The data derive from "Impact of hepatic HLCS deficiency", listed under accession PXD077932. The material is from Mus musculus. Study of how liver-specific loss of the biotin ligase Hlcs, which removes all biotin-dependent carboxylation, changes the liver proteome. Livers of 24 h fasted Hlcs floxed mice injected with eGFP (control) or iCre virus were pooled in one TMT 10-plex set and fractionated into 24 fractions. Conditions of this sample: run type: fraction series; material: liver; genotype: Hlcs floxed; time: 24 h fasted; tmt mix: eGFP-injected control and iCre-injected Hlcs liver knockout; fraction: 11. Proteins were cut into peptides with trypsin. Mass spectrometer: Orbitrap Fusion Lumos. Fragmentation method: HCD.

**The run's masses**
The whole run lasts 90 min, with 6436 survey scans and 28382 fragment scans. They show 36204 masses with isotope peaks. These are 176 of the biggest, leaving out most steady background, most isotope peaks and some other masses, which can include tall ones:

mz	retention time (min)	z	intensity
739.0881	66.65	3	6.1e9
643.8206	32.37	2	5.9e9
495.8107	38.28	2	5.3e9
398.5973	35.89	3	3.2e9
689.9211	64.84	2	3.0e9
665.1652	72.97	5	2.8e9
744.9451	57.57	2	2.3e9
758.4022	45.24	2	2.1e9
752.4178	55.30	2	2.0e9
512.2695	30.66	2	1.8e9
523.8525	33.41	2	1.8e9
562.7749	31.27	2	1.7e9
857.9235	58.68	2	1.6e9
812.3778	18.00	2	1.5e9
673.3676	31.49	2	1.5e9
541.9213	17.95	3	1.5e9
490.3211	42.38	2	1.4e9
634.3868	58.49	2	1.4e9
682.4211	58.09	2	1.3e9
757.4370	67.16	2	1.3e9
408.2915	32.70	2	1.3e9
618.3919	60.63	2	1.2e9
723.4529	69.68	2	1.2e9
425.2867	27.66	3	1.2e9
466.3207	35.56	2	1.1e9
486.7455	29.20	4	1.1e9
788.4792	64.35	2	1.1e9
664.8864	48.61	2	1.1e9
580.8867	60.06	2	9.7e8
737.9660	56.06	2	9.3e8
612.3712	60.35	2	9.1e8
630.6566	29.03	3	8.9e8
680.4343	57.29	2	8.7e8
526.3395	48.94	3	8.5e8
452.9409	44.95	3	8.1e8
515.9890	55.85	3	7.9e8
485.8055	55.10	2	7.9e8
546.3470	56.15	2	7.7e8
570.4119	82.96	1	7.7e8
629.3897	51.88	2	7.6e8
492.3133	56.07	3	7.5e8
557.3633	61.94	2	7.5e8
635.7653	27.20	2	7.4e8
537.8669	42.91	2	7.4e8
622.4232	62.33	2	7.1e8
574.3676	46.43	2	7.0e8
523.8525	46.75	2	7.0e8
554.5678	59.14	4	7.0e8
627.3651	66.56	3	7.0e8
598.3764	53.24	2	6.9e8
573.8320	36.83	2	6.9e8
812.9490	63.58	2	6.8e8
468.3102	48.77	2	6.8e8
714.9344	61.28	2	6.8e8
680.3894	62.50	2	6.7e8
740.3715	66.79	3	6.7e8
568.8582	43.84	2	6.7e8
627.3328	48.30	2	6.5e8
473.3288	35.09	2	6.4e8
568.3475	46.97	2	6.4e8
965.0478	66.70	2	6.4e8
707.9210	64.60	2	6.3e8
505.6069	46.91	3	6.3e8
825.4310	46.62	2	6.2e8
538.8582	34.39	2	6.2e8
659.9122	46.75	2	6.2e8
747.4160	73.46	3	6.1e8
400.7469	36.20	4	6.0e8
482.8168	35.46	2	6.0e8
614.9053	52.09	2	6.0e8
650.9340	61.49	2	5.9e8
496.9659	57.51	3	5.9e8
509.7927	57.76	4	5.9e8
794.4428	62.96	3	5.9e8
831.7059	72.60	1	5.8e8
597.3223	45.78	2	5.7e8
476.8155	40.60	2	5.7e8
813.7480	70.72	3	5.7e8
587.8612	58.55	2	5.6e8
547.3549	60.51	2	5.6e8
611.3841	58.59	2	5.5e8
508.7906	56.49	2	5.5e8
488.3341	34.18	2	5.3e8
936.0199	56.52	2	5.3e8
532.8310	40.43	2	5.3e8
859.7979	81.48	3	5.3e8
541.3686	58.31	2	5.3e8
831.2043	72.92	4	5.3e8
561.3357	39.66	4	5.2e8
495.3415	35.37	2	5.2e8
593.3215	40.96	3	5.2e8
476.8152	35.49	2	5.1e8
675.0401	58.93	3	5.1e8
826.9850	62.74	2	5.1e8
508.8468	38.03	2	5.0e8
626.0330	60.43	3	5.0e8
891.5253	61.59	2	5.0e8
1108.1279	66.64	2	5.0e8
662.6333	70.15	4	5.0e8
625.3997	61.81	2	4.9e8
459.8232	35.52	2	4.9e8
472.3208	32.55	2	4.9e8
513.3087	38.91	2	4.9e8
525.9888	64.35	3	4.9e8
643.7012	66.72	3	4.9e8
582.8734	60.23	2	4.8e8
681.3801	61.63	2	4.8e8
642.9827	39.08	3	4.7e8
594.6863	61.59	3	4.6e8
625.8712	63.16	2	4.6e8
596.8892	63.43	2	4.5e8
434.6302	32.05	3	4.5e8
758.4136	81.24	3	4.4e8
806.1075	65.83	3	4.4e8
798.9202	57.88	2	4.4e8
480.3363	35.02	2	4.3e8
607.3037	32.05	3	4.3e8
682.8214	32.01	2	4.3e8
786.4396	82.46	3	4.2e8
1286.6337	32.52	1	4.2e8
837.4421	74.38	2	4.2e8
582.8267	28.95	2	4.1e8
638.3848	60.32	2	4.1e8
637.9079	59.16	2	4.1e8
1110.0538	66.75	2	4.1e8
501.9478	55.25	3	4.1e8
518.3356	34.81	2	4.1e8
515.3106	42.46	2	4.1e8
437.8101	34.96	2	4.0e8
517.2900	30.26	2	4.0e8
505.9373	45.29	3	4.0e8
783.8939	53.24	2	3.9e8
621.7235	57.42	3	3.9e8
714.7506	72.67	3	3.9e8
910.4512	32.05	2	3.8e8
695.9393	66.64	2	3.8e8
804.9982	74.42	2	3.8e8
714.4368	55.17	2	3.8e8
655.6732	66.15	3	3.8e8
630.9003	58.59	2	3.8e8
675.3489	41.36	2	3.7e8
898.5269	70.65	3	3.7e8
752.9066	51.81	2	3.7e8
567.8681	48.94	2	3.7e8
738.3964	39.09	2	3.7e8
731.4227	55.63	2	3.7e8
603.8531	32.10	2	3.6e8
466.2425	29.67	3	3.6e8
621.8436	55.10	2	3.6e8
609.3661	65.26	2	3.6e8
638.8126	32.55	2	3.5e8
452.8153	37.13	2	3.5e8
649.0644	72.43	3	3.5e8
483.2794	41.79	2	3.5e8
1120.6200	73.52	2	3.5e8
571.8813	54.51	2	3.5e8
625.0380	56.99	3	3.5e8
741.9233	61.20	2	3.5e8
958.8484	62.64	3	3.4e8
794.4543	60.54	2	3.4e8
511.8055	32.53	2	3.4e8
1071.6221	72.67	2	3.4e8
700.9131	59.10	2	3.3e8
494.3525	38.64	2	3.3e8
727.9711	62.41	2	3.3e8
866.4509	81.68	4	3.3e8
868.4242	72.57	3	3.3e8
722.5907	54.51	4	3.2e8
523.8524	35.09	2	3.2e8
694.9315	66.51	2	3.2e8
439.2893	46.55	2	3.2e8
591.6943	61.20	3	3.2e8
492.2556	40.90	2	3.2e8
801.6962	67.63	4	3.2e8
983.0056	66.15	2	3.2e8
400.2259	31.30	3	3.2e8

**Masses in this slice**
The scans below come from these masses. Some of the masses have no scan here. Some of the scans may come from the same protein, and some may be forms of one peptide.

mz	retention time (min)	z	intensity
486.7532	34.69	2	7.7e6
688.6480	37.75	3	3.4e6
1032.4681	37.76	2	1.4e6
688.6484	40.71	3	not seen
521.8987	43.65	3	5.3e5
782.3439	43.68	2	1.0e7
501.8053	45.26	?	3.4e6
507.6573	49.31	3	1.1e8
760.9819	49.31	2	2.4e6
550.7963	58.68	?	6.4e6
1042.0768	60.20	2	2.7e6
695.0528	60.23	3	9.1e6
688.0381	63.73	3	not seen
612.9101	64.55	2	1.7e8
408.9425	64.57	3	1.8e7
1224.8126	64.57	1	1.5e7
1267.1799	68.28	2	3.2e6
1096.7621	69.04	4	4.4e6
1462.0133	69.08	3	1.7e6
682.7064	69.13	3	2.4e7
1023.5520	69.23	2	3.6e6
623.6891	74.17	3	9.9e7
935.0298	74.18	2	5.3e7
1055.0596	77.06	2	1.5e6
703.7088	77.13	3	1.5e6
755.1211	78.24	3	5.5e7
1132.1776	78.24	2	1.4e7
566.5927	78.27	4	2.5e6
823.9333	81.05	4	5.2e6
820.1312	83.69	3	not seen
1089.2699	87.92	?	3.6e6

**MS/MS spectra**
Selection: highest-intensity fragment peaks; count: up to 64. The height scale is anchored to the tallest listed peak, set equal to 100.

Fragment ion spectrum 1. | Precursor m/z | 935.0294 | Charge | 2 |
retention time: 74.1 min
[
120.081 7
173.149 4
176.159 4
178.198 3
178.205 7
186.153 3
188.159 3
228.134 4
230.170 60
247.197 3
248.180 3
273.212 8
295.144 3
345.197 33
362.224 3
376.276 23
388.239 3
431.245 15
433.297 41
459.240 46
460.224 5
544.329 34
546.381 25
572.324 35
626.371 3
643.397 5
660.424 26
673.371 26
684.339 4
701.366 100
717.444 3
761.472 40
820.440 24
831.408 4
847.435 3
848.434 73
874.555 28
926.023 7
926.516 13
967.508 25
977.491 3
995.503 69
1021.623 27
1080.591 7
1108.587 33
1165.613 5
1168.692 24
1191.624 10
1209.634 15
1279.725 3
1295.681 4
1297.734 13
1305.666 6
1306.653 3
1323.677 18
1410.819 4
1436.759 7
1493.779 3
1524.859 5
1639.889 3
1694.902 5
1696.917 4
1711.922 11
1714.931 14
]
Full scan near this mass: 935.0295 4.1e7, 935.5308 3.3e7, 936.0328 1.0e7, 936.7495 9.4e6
Suggested sequence: [+229.1629]-DNLEFFLTNLGK[+229.1629]
How sure: 99%
From: Fatty acid synthase (Fasn, P19096)
Annotated peaks:
y1 376.276
y2 433.297
y3 546.381
y4 660.424
y5 761.472
y6 874.555
y7 1021.623
y8 1168.692
y9 1297.734
y10 1410.819
y11 1524.859
b1 345.197
b2 459.240
b3 572.324
b4 701.366
b5 848.434
b6 995.503
b7 1108.587
b8 1209.634
b9 1323.677
b10 1436.759
b11 1493.779
y4-NH3 643.397
y9-H2O 1279.725
b4-NH3 684.339
b5-NH3 831.408
b6-H2O 977.491
b8-H2O 1191.624
b9-H2O 1305.666
b9-NH3 1306.653
a2 431.245
a3 544.329
a4 673.371
a5 820.440
a6 967.508
a7 1080.591
a9 1295.681
precursor-H2O²⁺ 926.023
precursor-NH3²⁺ 926.516
internal NL 228.134
internal FF 295.144
imm(F) 120.081
cleaved tag 230.170

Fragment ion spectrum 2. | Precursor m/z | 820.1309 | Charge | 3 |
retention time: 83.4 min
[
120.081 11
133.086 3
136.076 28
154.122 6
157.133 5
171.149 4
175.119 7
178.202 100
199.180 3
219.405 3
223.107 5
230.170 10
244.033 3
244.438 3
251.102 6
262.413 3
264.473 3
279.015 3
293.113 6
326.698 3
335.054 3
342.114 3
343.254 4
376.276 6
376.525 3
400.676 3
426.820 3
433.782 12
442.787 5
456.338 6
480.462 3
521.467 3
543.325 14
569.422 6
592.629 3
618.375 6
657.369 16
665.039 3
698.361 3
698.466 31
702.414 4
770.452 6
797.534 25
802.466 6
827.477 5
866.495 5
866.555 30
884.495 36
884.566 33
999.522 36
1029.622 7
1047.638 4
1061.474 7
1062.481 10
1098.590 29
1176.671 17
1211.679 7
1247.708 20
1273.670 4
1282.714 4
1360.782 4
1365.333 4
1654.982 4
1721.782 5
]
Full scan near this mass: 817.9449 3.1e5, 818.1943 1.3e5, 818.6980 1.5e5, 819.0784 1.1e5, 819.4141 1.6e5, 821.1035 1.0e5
Suggested sequence: [+229.1629]-LLLEVSYEAIVDGGINPASLR
How sure: 99%
From: Fatty acid synthase (Fasn, P19096)
Annotated peaks:
y1 175.119
y5 543.325
y6 657.369
y7 770.452
y8 827.477
y9 884.495
y10 999.522
y11 1098.590
y12 1211.679
y13 1282.714
b1 343.254
b2 456.338
b3 569.422
b4 698.466
b5 797.534
b6 884.566
b7 1047.638
b8 1176.671
b9 1247.708
b10 1360.782
b6-H2O 866.555
b7-H2O 1029.622
internal SY-CO 223.107
internal SY 251.102
internal YE 293.113
imm(Y) 136.076
cleaved tag 230.170

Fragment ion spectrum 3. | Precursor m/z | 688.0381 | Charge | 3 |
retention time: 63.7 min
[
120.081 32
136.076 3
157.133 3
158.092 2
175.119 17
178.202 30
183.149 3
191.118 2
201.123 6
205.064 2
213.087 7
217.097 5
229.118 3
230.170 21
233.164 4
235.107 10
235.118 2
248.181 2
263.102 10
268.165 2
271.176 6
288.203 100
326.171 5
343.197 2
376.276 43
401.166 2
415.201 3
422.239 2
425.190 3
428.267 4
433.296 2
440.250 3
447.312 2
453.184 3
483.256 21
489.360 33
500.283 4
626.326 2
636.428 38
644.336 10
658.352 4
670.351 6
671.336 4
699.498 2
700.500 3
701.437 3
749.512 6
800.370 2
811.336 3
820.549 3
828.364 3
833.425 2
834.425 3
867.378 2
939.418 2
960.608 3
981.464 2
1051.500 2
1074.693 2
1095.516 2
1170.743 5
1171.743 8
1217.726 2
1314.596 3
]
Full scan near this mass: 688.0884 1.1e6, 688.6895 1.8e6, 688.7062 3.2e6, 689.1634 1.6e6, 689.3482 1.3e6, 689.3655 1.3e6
Suggested sequence: FDLSNNHPLGM[+15.9949]AIFLK[+229.1629]
How sure: 99%
From: Fatty acid synthase (Fasn, P19096)
Annotated peaks:
y1 376.276
y2 489.360
y3 636.428
y4 749.512
y5 820.549
b2 263.102
b7 828.364
b10 1095.516
y7-CH4SO 960.608
y9-CH4SO 1170.743
y9-NH3 1217.726
b7-NH3 811.336
a2 235.107
a7 800.370
internal PLG 268.165
internal PLGM[+15.9949] 415.201
internal SNNH 453.184
imm(F) 120.081
cleaved tag 230.170
y9-CH4SO isotope 1171.743

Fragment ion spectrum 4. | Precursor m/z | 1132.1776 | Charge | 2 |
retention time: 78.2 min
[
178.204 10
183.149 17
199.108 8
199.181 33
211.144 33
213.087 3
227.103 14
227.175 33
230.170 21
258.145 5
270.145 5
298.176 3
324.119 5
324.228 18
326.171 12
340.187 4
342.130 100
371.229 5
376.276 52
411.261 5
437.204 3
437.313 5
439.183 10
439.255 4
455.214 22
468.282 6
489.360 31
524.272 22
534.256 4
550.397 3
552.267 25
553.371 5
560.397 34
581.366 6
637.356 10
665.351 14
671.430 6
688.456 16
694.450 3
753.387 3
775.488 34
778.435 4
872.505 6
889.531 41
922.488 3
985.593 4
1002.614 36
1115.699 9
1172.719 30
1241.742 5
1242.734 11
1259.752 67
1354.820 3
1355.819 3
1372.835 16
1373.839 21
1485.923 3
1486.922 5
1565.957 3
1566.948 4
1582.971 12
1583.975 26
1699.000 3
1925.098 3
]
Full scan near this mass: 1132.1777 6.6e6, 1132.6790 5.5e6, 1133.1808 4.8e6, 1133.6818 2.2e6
Suggested sequence: LLLPEDPLISGLLNSQALK[+229.1629]
How sure: 98%
From: Fatty acid synthase (Fasn, P19096)
Annotated peaks:
y1 376.276
y2 489.360
y3 560.397
y4 688.456
y5 775.488
y6 889.531
y7 1002.614
y8 1115.699
y9 1172.719
y10 1259.752
y11 1372.835
y12 1485.923
y13 1582.971
b2 227.175
b4 437.313
b7 778.435
y4-NH3 671.430
y6-NH3 872.505
y7-NH3 985.593
y10-H2O 1241.742
y10-NH3 1242.734
y11-H2O 1354.820
y11-NH3 1355.819
y13-NH3 1565.957
a2 199.181
internal LP-CO 183.149
internal PE-CO 199.108
internal LP 211.144
internal DP 213.087
internal PE 227.103
internal ISG 258.145
internal PED-H2O 324.119
internal LLP 324.228
internal DPL 326.171
internal LPE 340.187
internal PED 342.130
internal LISG 371.229
internal PLIS 411.261
internal PEDP 439.183
internal DPLI 439.255
internal LPED 455.214
internal PLISG 468.282
internal PEDPL 552.267
internal PLISGL 581.366
internal PEDPLI 665.351
cleaved tag 230.170
y11 isotope 1373.839
y12 isotope 1486.922
y13-NH3 isotope 1566.948

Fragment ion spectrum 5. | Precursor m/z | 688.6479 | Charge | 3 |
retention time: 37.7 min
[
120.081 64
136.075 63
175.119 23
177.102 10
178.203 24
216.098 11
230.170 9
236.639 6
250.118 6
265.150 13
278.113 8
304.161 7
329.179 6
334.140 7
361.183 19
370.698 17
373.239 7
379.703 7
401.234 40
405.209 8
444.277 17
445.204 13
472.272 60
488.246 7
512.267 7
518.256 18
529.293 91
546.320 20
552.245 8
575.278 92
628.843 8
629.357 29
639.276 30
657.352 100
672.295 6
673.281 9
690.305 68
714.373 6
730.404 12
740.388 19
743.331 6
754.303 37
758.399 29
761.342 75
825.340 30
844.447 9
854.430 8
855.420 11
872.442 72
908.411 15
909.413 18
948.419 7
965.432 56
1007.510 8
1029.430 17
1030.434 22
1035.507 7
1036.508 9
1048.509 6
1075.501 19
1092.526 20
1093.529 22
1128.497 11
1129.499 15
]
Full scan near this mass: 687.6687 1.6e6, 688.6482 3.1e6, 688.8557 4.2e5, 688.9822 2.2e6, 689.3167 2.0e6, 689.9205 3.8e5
Suggested sequence: [+229.1629]-GNAGQTNYGFAN[+0.9840]STM[+15.9949]ER
How sure: 99%
From: Fatty acid synthase (Fasn, P19096)
Annotated peaks:
y1 175.119
y2 304.161
y4 552.245
y5 639.276
y6 754.303
y7 825.340
y9 1029.430
b2 401.234
b3 472.272
b4 529.293
b5 657.352
b6 758.399
b7 872.442
b8 1035.507
b9 1092.526
y4-CH4SO 488.246
y5-CH4SO 575.278
y6-CH4SO 690.305
y7-CH4SO 761.342
y8-CH4SO 908.411
y9-CH4SO 965.432
y10-CH4SO 1128.497
b4-NH3 512.267
b6-H2O 740.388
b7-H2O 854.430
b7-NH3 855.420
b9-NH3 1075.501
a2 373.239
a3 444.277
a5 629.357
a6 730.404
a7 844.447
a8 1007.510
internal TN 216.098
internal NY-CO 250.118
internal NY 278.113
internal FAN[+0.9840] 334.140
imm(F) 120.081
imm(Y) 136.075
cleaved tag 230.170
y9 isotope 1030.434
b8 isotope 1036.508
b9 isotope 1093.529
y10-CH4SO isotope 1129.499

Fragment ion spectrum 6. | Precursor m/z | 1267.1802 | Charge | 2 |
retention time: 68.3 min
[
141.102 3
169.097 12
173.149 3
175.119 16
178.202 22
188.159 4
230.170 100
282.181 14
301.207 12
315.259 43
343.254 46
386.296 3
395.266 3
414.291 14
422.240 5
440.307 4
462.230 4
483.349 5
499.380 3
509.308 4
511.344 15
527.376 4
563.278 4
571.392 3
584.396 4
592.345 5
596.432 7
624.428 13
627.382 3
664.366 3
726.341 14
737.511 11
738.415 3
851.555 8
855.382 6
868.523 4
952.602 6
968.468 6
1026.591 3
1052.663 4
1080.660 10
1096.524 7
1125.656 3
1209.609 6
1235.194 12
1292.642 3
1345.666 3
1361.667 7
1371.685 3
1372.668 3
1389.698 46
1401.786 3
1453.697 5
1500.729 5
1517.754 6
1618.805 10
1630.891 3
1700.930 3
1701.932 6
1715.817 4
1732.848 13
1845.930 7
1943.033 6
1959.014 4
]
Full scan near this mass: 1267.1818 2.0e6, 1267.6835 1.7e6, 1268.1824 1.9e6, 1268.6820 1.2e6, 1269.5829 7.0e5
Suggested sequence: [+229.1629]-IPALLNTQPM[+15.9949]LQLEYTATDR
How sure: 99%
From: Fatty acid synthase (Fasn, P19096)
Annotated peaks:
y1 175.119
y4 462.230
y5 563.278
y6 726.341
y7 855.382
y8 968.468
y9 1096.524
y10 1209.609
y12 1453.697
b1 343.254
b2 440.307
b3 511.344
b4 624.428
b5 737.511
b6 851.555
b7 952.602
b8 1080.660
y11-CH4SO 1292.642
y12-CH4SO 1389.698
y13-CH4SO 1517.754
y14-CH4SO 1618.805
y15-CH4SO 1732.848
y16-CH4SO 1845.930
y17-CH4SO 1959.014
a1 315.259
a3 483.349
a4 596.432
a8 1052.663
internal PAL 282.181
internal PALL 395.266
internal PALLN 509.308
cleaved tag 230.170

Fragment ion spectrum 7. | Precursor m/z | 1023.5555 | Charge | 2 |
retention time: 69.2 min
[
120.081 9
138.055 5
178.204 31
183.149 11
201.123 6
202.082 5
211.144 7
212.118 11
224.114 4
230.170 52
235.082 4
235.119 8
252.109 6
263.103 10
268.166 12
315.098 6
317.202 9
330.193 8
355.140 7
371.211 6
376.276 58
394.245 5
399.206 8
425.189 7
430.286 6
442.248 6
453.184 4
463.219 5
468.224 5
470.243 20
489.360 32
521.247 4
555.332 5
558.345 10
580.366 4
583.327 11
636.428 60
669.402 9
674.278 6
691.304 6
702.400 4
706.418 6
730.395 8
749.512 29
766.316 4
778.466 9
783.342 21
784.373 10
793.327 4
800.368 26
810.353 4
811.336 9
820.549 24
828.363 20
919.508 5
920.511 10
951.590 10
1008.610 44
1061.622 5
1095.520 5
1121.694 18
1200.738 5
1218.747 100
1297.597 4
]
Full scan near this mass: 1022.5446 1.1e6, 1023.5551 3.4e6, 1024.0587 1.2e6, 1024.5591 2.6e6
Relative to scan 3, this peptide measures about 16.00 Da lighter. The peaks in common include scan 3's b2, b7, b10, y1, y2, y3, y4 and y5.
Suggested sequence: FDLSNNHPLGMAIFLK[+229.1629]
How sure: 99%
From: Fatty acid synthase (Fasn, P19096)
Annotated peaks:
y1 376.276
y2 489.360
y3 636.428
y4 749.512
y5 820.549
y6 951.590
y7 1008.610
y8 1121.694
y9 1218.747
b2 263.103
b4 463.219
b6 691.304
b7 828.363
b10 1095.520
b12 1297.597
b6-NH3 674.278
b7-H2O 810.353
b7-NH3 811.336
a7 800.368
internal PL-CO 183.149
internal LS 201.123
internal SN 202.082
internal PL 211.144
internal NH-CO 224.114
internal HP 235.119
internal NH 252.109
internal PLG 268.166
internal PLGM 399.206
internal SNNH 453.184
internal PLGMA 470.243
internal PLGMAI 583.327
imm(F) 120.081
cleaved tag 230.170

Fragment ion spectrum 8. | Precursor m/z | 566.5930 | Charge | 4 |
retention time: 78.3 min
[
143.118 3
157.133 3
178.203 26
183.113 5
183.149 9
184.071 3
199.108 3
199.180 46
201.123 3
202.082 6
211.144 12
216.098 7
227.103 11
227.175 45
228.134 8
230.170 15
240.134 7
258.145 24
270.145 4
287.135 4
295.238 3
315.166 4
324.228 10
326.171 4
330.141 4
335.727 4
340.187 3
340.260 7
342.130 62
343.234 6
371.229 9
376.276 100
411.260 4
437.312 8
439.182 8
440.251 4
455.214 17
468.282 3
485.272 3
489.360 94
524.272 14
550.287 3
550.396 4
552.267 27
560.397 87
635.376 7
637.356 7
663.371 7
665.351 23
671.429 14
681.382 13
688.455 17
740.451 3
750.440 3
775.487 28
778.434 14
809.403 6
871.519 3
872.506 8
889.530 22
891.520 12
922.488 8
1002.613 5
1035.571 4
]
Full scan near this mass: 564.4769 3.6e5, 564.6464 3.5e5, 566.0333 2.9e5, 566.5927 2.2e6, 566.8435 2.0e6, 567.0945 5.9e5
The same neutral mass as scan 4, at another charge and at about the same time. Recurring here: that scan's b7, y1, y2, y3, y4, y5, y6 and y7.
Suggested sequence: LLLPEDPLISGLLNSQALK[+229.1629]
How sure: 99%
From: Fatty acid synthase (Fasn, P19096)
Annotated peaks:
y1 376.276
y2 489.360
y3 560.397
y4 688.455
y5 775.487
y6 889.530
y7 1002.613
b2 227.175
b3 340.260
b4 437.312
b6 681.382
b7 778.434
b8 891.520
y4-NH3 671.429
y6-H2O 871.519
y6-NH3 872.506
b6-H2O 663.371
a2 199.180
a7 750.440
internal IS-H2O 183.113
internal LP-CO 183.149
internal NS-H2O 184.071
internal PE-CO 199.108
internal IS 201.123
internal NS 202.082
internal LP 211.144
internal SQ 216.098
internal PE 227.103
internal LN 228.134
internal ISG-H2O 240.134
internal ISG 258.145
internal SQA 287.135
internal LNS 315.166
internal LLP 324.228
internal DPL 326.171
internal NSQ 330.141
internal LPE 340.187
internal PED 342.130
internal LISG 371.229
internal PLIS 411.260
internal PEDP 439.182
internal LPED 455.214
internal PLISG 468.282
internal PEDPL 552.267
internal PEDPLI 665.351
cleaved tag 230.170

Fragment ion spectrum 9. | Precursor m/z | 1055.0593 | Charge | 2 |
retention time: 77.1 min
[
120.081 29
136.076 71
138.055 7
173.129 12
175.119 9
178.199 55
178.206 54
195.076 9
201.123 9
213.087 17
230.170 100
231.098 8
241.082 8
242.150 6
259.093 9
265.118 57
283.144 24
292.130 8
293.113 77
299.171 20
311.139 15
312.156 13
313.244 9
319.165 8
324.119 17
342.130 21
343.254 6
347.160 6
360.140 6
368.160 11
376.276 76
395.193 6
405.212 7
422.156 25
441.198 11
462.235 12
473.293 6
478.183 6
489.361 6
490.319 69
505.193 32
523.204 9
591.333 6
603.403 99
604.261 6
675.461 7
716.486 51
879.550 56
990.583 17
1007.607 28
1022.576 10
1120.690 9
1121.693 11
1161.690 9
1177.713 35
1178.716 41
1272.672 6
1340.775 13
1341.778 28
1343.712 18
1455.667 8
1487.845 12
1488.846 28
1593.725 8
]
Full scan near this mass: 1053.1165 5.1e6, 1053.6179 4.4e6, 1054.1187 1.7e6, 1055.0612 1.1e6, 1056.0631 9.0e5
Suggested sequence: YEETVFYGLQYILNK[+229.1629]
How sure: 99%
From: Nicotinamide phosphoribosyltransferase (Nampt, Q99KQ4)
Annotated peaks:
y1 376.276
y2 490.319
y3 603.403
y4 716.486
y5 879.550
y6 1007.607
y7 1120.690
y8 1177.713
y9 1340.775
y10 1487.845
b2 293.113
b3 422.156
b4 523.204
y2-NH3 473.293
y6-NH3 990.583
b4-H2O 505.193
b5-H2O 604.261
a2 265.118
internal TV-CO 173.129
internal TV 201.123
internal ET-H2O 213.087
internal ET 231.098
internal EE-H2O 241.082
internal LQ 242.150
internal EE 259.093
internal FY-CO 283.144
internal QY 292.130
internal GLQ 299.171
internal FY 311.139
internal EET-H2O 342.130
internal EET 360.140
internal FYG 368.160
internal LQY 405.212
internal YGLQ 462.235
imm(F) 120.081
imm(Y) 136.076
cleaved tag 230.170
y7 isotope 1121.693
y8 isotope 1178.716

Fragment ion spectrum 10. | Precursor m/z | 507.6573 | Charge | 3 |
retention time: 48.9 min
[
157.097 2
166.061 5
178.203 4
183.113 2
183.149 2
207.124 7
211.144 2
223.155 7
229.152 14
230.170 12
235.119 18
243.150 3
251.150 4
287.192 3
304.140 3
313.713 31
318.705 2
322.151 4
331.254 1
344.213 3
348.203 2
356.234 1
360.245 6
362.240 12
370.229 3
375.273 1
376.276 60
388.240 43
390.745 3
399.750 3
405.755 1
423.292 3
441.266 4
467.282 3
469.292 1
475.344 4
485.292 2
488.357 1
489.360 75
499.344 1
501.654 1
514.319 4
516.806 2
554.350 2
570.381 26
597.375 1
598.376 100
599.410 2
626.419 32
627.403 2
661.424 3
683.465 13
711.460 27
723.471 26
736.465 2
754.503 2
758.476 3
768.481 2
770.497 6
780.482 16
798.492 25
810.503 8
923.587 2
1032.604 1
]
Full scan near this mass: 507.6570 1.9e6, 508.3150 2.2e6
Suggested sequence: [+229.1629]-GTPLISPHIK[+229.1629]
How sure: 99%
From: Fatty acid synthase (Fasn, P19096)
Annotated peaks:
y1 376.276
y2 489.360
y3 626.419
y3²⁺ 313.713
y4 723.471
y4²⁺ 362.240
y5 810.503
y5²⁺ 405.755
y6 923.587
b1 287.192
b2 388.240
b3 485.292
b4 598.376
b5 711.460
b6 798.492
b8 1032.604
b8²⁺ 516.806
b2-H2O 370.229
b3-H2O 467.282
b6-H2O 780.482
a2 360.245
a4 570.381
a5 683.465
a6 770.497
precursor-H2O³⁺ 501.654
internal PL-CO 183.149
internal PH-CO 207.124
internal PL 211.144
internal HI-CO 223.155
internal PH 235.119
internal HI 251.150
internal SPH-H2O 304.140
internal SPH 322.151
internal PHI 348.203
cleaved tag 230.170

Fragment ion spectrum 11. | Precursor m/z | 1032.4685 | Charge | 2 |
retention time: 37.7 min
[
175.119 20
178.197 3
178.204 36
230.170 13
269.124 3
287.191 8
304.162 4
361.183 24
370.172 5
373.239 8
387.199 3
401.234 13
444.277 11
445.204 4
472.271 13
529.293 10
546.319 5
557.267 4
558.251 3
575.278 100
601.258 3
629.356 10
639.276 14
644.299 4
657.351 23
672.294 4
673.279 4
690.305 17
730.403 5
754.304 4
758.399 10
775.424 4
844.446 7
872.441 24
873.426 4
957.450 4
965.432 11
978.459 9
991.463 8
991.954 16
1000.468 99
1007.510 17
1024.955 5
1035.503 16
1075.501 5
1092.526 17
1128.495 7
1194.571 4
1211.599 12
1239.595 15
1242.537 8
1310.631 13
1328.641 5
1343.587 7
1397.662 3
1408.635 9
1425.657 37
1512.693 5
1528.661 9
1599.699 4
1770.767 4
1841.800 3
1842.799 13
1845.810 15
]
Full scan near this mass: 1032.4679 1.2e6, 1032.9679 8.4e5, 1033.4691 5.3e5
Same neutral mass as scan 5, in a different charge state and at about the same time. Recurring here: that scan's b6, b7, b8, b9, y1, y2, y5 and y6.
Suggested sequence: [+229.1629]-GNAGQTNYGFAN[+0.9840]STM[+15.9949]ER
How sure: 99%
From: Fatty acid synthase (Fasn, P19096)
Annotated peaks:
y1 175.119
y2 304.162
y5 639.276
y6 754.304
b1 287.191
b2 401.234
b3 472.271
b4 529.293
b5 657.351
b6 758.399
b7 872.441
b8 1035.503
b9 1092.526
b10 1239.595
b11 1310.631
b12 1425.657
b13 1512.693
y3-CH4SO 387.199
y5-CH4SO 575.278
y6-CH4SO 690.305
y9-CH4SO 965.432
y10-CH4SO 1128.495
y11-CH4SO 1242.537
y12-CH4SO 1343.587
y14-CH4SO 1528.661
y15-CH4SO 1599.699
b9-NH3 1075.501
b12-NH3 1408.635
a2 373.239
a3 444.277
a5 629.356
a6 730.403
a7 844.446
a8 1007.510
a10 1211.599
a12 1397.662
precursor-CH4SO²⁺ 1000.468
cleaved tag 230.170

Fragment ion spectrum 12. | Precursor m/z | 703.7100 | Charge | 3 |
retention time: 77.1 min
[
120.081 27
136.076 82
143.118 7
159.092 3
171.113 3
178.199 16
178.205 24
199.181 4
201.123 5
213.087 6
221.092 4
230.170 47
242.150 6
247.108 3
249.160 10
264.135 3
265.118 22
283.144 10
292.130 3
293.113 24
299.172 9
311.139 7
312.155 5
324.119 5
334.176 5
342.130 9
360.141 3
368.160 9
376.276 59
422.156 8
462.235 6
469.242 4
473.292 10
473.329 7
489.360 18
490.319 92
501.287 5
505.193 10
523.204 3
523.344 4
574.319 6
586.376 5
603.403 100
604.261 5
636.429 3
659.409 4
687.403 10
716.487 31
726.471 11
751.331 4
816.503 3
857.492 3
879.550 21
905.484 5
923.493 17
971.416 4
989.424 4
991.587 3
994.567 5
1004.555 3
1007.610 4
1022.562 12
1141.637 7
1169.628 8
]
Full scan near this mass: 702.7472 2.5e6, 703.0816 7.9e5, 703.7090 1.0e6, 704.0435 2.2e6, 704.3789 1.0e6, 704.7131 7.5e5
The same neutral mass as scan 9, at another charge and at about the same time. The peaks in common include that scan's b3, b4, y1, y2, y3, y4, y5 and y6.
Suggested sequence: YEETVFYGLQYILNK[+229.1629]
How sure: 99%
From: Nicotinamide phosphoribosyltransferase (Nampt, Q99KQ4)
Annotated peaks:
y1 376.276
y2 490.319
y3 603.403
y4 716.487
y5 879.550
y6 1007.610
b2 293.113
b3 422.156
b4 523.204
b8 989.424
y2-NH3 473.292
y3-NH3 586.376
b4-H2O 505.193
b5-H2O 604.261
b6-H2O 751.331
b8-H2O 971.416
a2 265.118
internal GL-CO 143.118
internal GL 171.113
internal TV 201.123
internal YG 221.092
internal LQ 242.150
internal QY-CO 264.135
internal FY-CO 283.144
internal QY 292.130
internal GLQ 299.172
internal FY 311.139
internal YGL 334.176
internal EET-H2O 342.130
internal EET 360.141
internal FYG 368.160
internal YGLQ 462.235
imm(F) 120.081
imm(Y) 136.076
cleaved tag 230.170

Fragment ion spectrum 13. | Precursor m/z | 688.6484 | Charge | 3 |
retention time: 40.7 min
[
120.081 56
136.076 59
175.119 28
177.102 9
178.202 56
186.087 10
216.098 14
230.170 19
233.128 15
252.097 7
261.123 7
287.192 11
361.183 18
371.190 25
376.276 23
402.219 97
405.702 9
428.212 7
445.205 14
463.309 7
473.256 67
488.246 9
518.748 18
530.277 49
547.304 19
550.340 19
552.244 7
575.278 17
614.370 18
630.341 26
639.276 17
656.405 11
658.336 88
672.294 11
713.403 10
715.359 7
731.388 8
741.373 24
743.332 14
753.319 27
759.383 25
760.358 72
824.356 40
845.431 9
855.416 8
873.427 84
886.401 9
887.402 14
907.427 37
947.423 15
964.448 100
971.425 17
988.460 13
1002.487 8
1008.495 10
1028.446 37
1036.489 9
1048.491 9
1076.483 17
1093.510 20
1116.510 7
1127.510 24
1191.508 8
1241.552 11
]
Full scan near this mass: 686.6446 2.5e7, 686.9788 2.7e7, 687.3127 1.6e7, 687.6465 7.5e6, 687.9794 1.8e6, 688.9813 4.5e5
Same neutral mass as scan 11, at another charge, but 3 min later. A modification may sit on another residue here, which would move the fragments between the two sites. Recurring here: scan 11's b1, y1 and y5.
Suggested sequence: [+229.1629]-GN[+0.9840]AGQTNYGFANSTM[+15.9949]ER
How sure: 99%
From: Fatty acid synthase (Fasn, P19096)
Annotated peaks:
y1 175.119
y4 552.244
y5 639.276
y6 753.319
y7 824.356
y8 971.425
y9 1028.446
y10 1191.508
b1 287.192
b2 402.219
b3 473.256
b4 530.277
b5 658.336
b6 759.383
b7 873.427
b8 1036.489
b9 1093.510
y4-CH4SO 488.246
y5-CH4SO 575.278
y7-CH4SO 760.358
y8-CH4SO 907.427
y9-CH4SO 964.448
y10-CH4SO 1127.510
y11-CH4SO 1241.552
b6-H2O 741.373
b7-H2O 855.416
b9-NH3 1076.483
a5 630.341
a6 731.388
a7 845.431
a8 1008.495
internal GQ 186.087
internal TN 216.098
imm(F) 120.081
imm(Y) 136.076
cleaved tag 230.170

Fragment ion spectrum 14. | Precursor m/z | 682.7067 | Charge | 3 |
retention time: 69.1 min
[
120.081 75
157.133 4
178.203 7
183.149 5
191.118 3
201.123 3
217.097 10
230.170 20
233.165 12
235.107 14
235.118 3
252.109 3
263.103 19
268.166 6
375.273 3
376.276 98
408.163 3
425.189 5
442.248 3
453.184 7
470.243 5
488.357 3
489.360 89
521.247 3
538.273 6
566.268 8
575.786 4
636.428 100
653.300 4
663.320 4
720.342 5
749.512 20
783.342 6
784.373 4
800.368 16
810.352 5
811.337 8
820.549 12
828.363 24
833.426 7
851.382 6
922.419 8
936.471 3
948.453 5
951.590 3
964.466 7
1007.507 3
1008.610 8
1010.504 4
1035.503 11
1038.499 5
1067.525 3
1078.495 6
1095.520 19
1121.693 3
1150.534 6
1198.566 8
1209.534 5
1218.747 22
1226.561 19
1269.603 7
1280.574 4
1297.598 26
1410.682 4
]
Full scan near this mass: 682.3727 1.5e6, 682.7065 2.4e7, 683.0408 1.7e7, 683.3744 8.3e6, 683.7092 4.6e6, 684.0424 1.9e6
The same neutral mass as scan 7, at another charge and at about the same time. The peaks in common include that scan's y2, y3, y4, y5, y6, y7, y8 and y9.
Suggested sequence: FDLSNNHPLGMAIFLK[+229.1629]
How sure: 99%
From: Fatty acid synthase (Fasn, P19096)
Annotated peaks:
y1 376.276
y2 489.360
y3 636.428
y4 749.512
y5 820.549
y6 951.590
y7 1008.610
y8 1121.693
y9 1218.747
b2 263.103
b7 828.363
b9 1038.499
b10 1095.520
b11 1226.561
b12 1297.598
b13 1410.682
b7-H2O 810.352
b7-NH3 811.337
b10-NH3 1078.495
b11-NH3 1209.534
b12-NH3 1280.574
a2 235.107
a7 800.368
a9 1010.504
a10 1067.525
a11 1198.566
a12 1269.603
internal LS 201.123
internal HP 235.118
internal NH 252.109
internal PLG 268.166
internal SNNH 453.184
internal PLGMA 470.243
imm(F) 120.081
cleaved tag 230.170

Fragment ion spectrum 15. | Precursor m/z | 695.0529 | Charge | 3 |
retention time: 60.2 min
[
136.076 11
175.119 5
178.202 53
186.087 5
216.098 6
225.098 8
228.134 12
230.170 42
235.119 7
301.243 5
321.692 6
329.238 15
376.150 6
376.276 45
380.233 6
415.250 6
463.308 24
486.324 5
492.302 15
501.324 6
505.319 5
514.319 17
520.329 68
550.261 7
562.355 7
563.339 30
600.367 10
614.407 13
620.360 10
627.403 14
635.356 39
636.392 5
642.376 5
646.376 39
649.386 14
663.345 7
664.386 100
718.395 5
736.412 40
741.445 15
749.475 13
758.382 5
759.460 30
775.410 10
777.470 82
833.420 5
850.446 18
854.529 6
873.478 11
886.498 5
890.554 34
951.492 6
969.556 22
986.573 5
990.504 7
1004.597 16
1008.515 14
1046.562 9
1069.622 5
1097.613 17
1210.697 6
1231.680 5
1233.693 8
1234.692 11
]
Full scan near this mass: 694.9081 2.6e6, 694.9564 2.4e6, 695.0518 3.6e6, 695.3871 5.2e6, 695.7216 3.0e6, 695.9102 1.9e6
Suggested sequence: [+229.1629]-VYATILNAGTNTDGSK[+229.1629]
How sure: 99%
From: Fatty acid synthase (Fasn, P19096)
Annotated peaks:
y1 376.276
y2 463.308
y3 520.329
y4 635.356
y6 850.446
y7 951.492
y8 1008.515
b1 329.238
b2 492.302
b3 563.339
b4 664.386
b5 777.470
b6 890.554
b7 1004.597
b10 1233.693
y5-H2O 718.395
y6-NH3 833.420
y8-H2O 990.504
b4-H2O 646.376
b5-H2O 759.460
a1 301.243
a4 636.392
a5 749.475
internal NA 186.087
internal TN 216.098
internal LN 228.134
imm(Y) 136.076
cleaved tag 230.170
b10 isotope 1234.692
Looks chimeric with: [+229.1629]-LGTLPPAFSTR/2 at m/z 694.91, with y1 175.119, b3 501.324, b4 614.407, y7 775.410, y10 1046.562

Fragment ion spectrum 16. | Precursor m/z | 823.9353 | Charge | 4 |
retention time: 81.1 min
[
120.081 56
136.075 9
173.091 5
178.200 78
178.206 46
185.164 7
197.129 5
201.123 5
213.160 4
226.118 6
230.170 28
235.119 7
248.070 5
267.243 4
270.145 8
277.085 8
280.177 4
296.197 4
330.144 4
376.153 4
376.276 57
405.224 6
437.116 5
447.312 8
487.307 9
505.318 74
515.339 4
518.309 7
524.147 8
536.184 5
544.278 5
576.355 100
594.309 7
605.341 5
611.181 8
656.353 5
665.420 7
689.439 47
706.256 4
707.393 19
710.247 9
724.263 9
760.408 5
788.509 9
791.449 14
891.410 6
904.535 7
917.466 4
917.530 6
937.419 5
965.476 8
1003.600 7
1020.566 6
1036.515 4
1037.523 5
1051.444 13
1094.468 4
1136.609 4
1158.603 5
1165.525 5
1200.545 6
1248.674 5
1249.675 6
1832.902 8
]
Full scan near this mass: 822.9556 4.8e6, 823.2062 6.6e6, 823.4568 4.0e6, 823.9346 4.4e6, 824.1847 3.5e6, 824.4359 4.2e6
Suggested sequence: ISSC[+57.0215]M[+15.9949]EVLDLFLNQPHAVLSSFVLAEK[+229.1629]
How sure: 90%
From: Fatty acid synthase (Fasn, P19096)
Annotated peaks:
y1 376.276
y2 505.318
y3 576.355
y4 689.439
y5 788.509
b2 201.123
b6 724.263
b9 1051.444
y2-H2O 487.307
b3-H2O 270.145
b6-H2O 706.256
internal VL-CO 185.164
internal VL 213.160
internal QP 226.118
internal PH 235.119
internal SC[+57.0215] 248.070
internal M[+15.9949]E 277.085
internal M[+15.9949]EV 376.153
internal PHAV 405.224
internal C[+57.0215]M[+15.9949]E 437.116
internal PHAVL 518.309
internal SC[+57.0215]M[+15.9949]E 524.147
internal C[+57.0215]M[+15.9949]EV 536.184
internal PHAVLS 605.341
imm(F) 120.081
cleaved tag 230.170

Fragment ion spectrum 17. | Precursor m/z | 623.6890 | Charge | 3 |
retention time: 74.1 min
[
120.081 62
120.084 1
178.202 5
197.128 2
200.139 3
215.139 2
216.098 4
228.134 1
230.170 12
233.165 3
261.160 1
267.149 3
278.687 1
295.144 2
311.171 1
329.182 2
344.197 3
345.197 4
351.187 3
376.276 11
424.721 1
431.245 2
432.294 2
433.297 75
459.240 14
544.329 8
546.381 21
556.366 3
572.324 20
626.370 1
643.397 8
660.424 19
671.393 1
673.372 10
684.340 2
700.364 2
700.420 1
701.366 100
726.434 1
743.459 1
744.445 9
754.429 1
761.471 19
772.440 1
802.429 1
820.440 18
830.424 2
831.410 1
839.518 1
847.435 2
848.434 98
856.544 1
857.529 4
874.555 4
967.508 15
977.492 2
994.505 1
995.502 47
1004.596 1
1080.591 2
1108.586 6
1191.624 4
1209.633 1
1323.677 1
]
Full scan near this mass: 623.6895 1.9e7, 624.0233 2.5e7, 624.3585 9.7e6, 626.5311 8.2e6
Same neutral mass as scan 1, in a different charge state and at about the same time. The peaks in common include that scan's b8, b9, y1, y2, y3, y4, y5 and y6.
Suggested sequence: [+229.1629]-DNLEFFLTNLGK[+229.1629]
How sure: 99%
From: Fatty acid synthase (Fasn, P19096)
Annotated peaks:
y1 376.276
y2 433.297
y3 546.381
y4 660.424
y5 761.471
y6 874.555
b1 345.197
b2 459.240
b3 572.324
b4 701.366
b5 848.434
b6 995.502
b7 1108.586
b8 1209.633
b9 1323.677
y4-NH3 643.397
y5-H2O 743.459
y5-NH3 744.445
y6-H2O 856.544
y6-NH3 857.529
y7-NH3 1004.596
b4-NH3 684.340
b5-H2O 830.424
b5-NH3 831.410
b6-H2O 977.492
b8-H2O 1191.624
a2 431.245
a3 544.329
a4 673.372
a5 820.440
a6 967.508
a7 1080.591
internal LT-H2O 197.128
internal NL-CO 200.139
internal LT 215.139
internal TN 216.098
internal NL 228.134
internal FL-CO 233.165
internal FL 261.160
internal FF-CO 267.149
internal FF 295.144
internal LTN-H2O 311.171
internal LTN 329.182
imm(F) 120.081
cleaved tag 230.170

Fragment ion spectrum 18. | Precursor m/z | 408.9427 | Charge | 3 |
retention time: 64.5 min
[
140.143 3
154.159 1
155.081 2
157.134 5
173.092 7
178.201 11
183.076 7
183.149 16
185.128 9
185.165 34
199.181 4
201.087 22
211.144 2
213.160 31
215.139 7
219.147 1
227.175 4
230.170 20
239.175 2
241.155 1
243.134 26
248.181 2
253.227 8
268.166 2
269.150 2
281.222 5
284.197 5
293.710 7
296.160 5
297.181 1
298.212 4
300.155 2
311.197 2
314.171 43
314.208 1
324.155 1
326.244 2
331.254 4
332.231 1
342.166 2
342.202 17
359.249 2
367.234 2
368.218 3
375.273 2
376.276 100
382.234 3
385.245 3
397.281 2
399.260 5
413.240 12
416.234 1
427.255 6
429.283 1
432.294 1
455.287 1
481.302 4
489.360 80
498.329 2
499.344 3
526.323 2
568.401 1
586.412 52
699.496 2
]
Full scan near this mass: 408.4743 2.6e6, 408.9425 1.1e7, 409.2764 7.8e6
Suggested sequence: VLEALLPLK[+229.1629]
How sure: 99%
From: Fatty acid synthase (Fasn, P19096)
Annotated peaks:
y1 376.276
y2 489.360
y3 586.412
y3²⁺ 293.710
y4 699.496
b2 213.160
b3 342.202
b4 413.240
b5 526.323
y1-NH3 359.249
y3-H2O 568.401
a2 185.165
a3 314.208
a4 385.245
a5 498.329
internal AL-CO 157.134
internal EA-CO 173.092
internal EA-H2O 183.076
internal LP-CO 183.149
internal AL 185.128
internal LL-CO 199.181
internal EA 201.087
internal LP 211.144
internal LE-CO 215.139
internal LL 227.175
internal LE 243.134
internal LEA-H2O 296.160
internal ALL 298.212
internal LEA 314.171
internal LEAL 427.255
cleaved tag 230.170

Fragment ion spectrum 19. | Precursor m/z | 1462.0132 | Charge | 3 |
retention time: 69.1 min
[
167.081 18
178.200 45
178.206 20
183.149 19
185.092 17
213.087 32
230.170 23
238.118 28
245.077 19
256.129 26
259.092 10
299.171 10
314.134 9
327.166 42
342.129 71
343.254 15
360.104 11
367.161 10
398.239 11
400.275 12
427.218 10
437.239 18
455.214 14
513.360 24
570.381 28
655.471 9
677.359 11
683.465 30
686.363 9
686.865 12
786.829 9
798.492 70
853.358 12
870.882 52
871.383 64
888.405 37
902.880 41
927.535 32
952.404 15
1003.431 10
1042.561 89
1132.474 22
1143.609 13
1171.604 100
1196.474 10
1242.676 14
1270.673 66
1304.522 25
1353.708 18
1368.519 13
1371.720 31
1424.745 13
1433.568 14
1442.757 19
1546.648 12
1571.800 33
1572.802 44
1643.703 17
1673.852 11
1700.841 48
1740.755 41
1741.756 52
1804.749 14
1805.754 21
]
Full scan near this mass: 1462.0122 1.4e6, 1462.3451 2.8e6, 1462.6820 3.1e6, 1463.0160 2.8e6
Suggested sequence: [+229.1629]-LGLGIDEDEVTAEEPSAAVPDEIPPLEGDEDASRM[+15.9949]EEVD
How sure: 90%
From: Heat shock protein HSP 90-beta (Hsp90ab1, P11499)
Annotated peaks:
y8 952.404
y10 1196.474
y12 1368.519
y16 1804.749
y16²⁺ 902.880
b1 343.254
b2 400.275
b3 513.360
b4 570.381
b5 683.465
b6 798.492
b7 927.535
b8 1042.561
b9 1171.604
b10 1270.673
b11 1371.720
b12 1442.757
b13 1571.800
b14 1700.841
y8-CH4SO 888.405
y9-CH4SO 1003.431
y10-CH4SO 1132.474
y12-CH4SO 1304.522
y13-CH4SO 1433.568
y14-CH4SO 1546.648
y15-CH4SO 1643.703
y16-CH4SO 1740.755
y16-CH4SO²⁺ 870.882
b11-H2O 1353.708
b12-H2O 1424.745
a5 655.471
a9 1143.609
a10 1242.676
internal PS-H2O 167.081
internal PS 185.092
internal PD 213.087
internal PSA-H2O 238.118
internal DE 245.077
internal PSA 256.129
internal EE 259.092
internal EPS 314.134
internal PSAA 327.166
internal PDE 342.129
internal DED 360.104
internal EIPP 437.239
internal PDEI 455.214
cleaved tag 230.170
y16-CH4SO²⁺ isotope 871.383
b13 isotope 1572.802
y16-CH4SO isotope 1741.756
y16 isotope 1805.754

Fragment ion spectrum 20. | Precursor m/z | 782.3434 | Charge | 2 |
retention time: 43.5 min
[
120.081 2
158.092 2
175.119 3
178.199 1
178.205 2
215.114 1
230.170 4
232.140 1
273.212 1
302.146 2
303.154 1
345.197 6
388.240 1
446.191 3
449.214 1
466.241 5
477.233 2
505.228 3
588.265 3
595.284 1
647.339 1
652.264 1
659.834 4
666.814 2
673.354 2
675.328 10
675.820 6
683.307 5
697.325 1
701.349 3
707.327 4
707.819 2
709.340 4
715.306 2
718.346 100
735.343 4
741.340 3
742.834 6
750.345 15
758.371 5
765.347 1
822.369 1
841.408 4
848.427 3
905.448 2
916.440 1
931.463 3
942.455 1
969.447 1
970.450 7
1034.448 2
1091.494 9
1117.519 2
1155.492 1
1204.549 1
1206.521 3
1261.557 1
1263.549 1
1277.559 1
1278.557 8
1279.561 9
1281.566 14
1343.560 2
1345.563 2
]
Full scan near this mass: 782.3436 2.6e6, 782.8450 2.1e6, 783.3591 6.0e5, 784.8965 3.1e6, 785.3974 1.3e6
Suggested sequence: [+229.1629]-DC[+57.0215]M[+15.9949]LGM[+15.9949]EFSGR
How sure: 90%
From: Fatty acid synthase (Fasn, P19096)
Annotated peaks:
y1 175.119
y2 232.140
y4 466.241
y5 595.284
b1 345.197
b2 505.228
b3 652.264
b4 765.347
b5 822.369
y1-NH3 158.092
y2-NH3 215.114
y3-NH3 302.146
y4-NH3 449.214
y7-CH4SO 735.343
y8-CH4SO 848.427
y10-CH4SO 1155.492
b3-CH4SO 588.265
b4-CH4SO 701.349
b5-CH4SO 758.371
b7-CH4SO 1034.448
a2 477.233
precursor-CH4SO²⁺ 750.345
imm(F) 120.081
cleaved tag 230.170

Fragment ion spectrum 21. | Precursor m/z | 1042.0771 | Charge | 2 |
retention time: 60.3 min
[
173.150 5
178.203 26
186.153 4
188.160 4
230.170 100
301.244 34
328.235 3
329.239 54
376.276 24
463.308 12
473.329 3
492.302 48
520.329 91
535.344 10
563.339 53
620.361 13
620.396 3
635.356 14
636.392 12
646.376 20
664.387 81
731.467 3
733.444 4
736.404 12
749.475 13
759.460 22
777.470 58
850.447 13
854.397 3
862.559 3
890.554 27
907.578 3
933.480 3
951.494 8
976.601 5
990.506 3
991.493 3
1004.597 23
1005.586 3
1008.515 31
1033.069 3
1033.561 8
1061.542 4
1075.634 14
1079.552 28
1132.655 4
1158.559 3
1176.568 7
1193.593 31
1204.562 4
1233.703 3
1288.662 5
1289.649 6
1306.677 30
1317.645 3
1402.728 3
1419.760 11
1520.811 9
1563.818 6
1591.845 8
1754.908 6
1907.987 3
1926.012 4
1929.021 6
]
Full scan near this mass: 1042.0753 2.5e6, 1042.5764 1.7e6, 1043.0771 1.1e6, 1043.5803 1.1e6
The same neutral mass as scan 15, in a different charge state and at about the same time. Recurring here: scan 15's b10, y1, y2, y3, y4, y6, y7 and y8.
Suggested sequence: [+229.1629]-VYATILNAGTNTDGSK[+229.1629]
How sure: 99%
From: Fatty acid synthase (Fasn, P19096)
Annotated peaks:
y1 376.276
y2 463.308
y3 520.329
y4 635.356
y5 736.404
y6 850.447
y7 951.494
y8 1008.515
y9 1079.552
y10 1193.593
y11 1306.677
y12 1419.760
y13 1520.811
y14 1591.845
y15 1754.908
b1 329.239
b2 492.302
b3 563.339
b4 664.387
b5 777.470
b6 890.554
b7 1004.597
b8 1075.634
b9 1132.655
b10 1233.703
b13 1563.818
y7-H2O 933.480
y8-H2O 990.506
y8-NH3 991.493
y9-H2O 1061.542
y10-NH3 1176.568
y11-H2O 1288.662
y11-NH3 1289.649
y12-NH3 1402.728
b4-H2O 646.376
b5-H2O 759.460
a1 301.244
a3 535.344
a4 636.392
a5 749.475
a6 862.559
a7 976.601
precursor-H2O²⁺ 1033.069
precursor-NH3²⁺ 1033.561
cleaved tag 230.170

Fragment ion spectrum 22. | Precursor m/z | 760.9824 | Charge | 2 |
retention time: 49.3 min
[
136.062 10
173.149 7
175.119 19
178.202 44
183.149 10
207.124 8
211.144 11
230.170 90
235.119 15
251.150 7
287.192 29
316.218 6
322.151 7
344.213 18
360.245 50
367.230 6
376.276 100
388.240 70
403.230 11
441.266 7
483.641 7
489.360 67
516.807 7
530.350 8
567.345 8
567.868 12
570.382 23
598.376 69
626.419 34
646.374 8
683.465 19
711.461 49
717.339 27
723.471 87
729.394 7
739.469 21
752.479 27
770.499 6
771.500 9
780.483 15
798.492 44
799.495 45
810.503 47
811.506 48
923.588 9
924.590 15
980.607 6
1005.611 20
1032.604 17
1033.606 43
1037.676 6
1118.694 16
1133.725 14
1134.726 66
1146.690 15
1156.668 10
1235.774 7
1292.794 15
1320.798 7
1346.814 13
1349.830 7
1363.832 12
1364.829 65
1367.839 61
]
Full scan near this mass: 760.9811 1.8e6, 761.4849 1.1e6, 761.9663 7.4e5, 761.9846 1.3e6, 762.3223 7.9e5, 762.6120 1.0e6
Same neutral mass as scan 10, in a different charge state and at about the same time. Recurring here: that scan's b8, b8²⁺, y1, y2, y3, y4, y5 and y6.
Suggested sequence: [+229.1629]-GTPLISPHIK[+229.1629]
How sure: 99%
From: Fatty acid synthase (Fasn, P19096)
Annotated peaks:
y1 376.276
y2 489.360
y3 626.419
y4 723.471
y5 810.503
y6 923.588
y8 1133.725
b1 287.192
b2 388.240
b4 598.376
b5 711.461
b6 798.492
b8 1032.604
b8²⁺ 516.807
b6-H2O 780.483
a2 360.245
a4 570.382
a5 683.465
a6 770.499
internal PL-CO 183.149
internal PH-CO 207.124
internal PL 211.144
internal PH 235.119
internal HI 251.150
internal SPH 322.151
cleaved tag 230.170
b6 isotope 799.495
y5 isotope 811.506

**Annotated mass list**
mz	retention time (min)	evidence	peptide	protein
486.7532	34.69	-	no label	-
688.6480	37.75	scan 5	[+229.1629]-GNAGQTNYGFAN[+0.9840]STM[+15.9949]ER	Fasn
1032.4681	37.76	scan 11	[+229.1629]-GNAGQTNYGFAN[+0.9840]STM[+15.9949]ER	Fasn
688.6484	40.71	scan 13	[+229.1629]-GN[+0.9840]AGQTNYGFANSTM[+15.9949]ER	Fasn
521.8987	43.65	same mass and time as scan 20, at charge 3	[+229.1629]-DC[+57.0215]M[+15.9949]LGM[+15.9949]EFSGR	Fasn
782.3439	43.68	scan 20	[+229.1629]-DC[+57.0215]M[+15.9949]LGM[+15.9949]EFSGR	Fasn
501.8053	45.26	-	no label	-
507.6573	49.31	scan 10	[+229.1629]-GTPLISPHIK[+229.1629]	Fasn
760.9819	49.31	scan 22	[+229.1629]-GTPLISPHIK[+229.1629]	Fasn
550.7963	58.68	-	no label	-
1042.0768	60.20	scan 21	[+229.1629]-VYATILNAGTNTDGSK[+229.1629]	Fasn
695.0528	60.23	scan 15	[+229.1629]-VYATILNAGTNTDGSK[+229.1629]	Fasn
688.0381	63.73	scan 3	FDLSNNHPLGM[+15.9949]AIFLK[+229.1629]	Fasn
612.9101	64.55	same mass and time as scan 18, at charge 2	VLEALLPLK[+229.1629]	Fasn
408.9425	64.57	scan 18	VLEALLPLK[+229.1629]	Fasn
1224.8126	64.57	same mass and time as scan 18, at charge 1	VLEALLPLK[+229.1629]	Fasn
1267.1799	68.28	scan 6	[+229.1629]-IPALLNTQPM[+15.9949]LQLEYTATDR	Fasn
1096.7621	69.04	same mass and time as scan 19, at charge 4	[+229.1629]-LGLGIDEDEVTAEEPSAAVPDEIPPLEGDEDASRM[+15.9949]EEVD	Hsp90ab1
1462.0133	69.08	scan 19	[+229.1629]-LGLGIDEDEVTAEEPSAAVPDEIPPLEGDEDASRM[+15.9949]EEVD	Hsp90ab1
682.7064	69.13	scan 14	FDLSNNHPLGMAIFLK[+229.1629]	Fasn
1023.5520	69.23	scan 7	FDLSNNHPLGMAIFLK[+229.1629]	Fasn
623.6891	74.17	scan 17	[+229.1629]-DNLEFFLTNLGK[+229.1629]	Fasn
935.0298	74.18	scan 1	[+229.1629]-DNLEFFLTNLGK[+229.1629]	Fasn
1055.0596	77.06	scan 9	YEETVFYGLQYILNK[+229.1629]	Nampt
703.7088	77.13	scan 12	YEETVFYGLQYILNK[+229.1629]	Nampt
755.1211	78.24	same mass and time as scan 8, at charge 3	LLLPEDPLISGLLNSQALK[+229.1629]	Fasn
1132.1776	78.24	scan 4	LLLPEDPLISGLLNSQALK[+229.1629]	Fasn
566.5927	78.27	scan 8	LLLPEDPLISGLLNSQALK[+229.1629]	Fasn
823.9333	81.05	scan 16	ISSC[+57.0215]M[+15.9949]EVLDLFLNQPHAVLSSFVLAEK[+229.1629]	Fasn
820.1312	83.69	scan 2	[+229.1629]-LLLEVSYEAIVDGGINPASLR	Fasn
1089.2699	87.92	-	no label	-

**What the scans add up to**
- Scans 1, 2, 3, 4, 5, 6, 7, 8, 10, 11, 13, 14, 15, 16, 17, 18, 20, 21 and 22: 11 peptides of Fatty acid synthase (Fasn, P19096). These scans cover residues 81-101, 242-257, 791-802, 826-835, 1202-1220, 1251-1270, 1589-1599, 1765-1780, 2020-2036, 2081-2107 and 2376-2384 of its 2504 residues.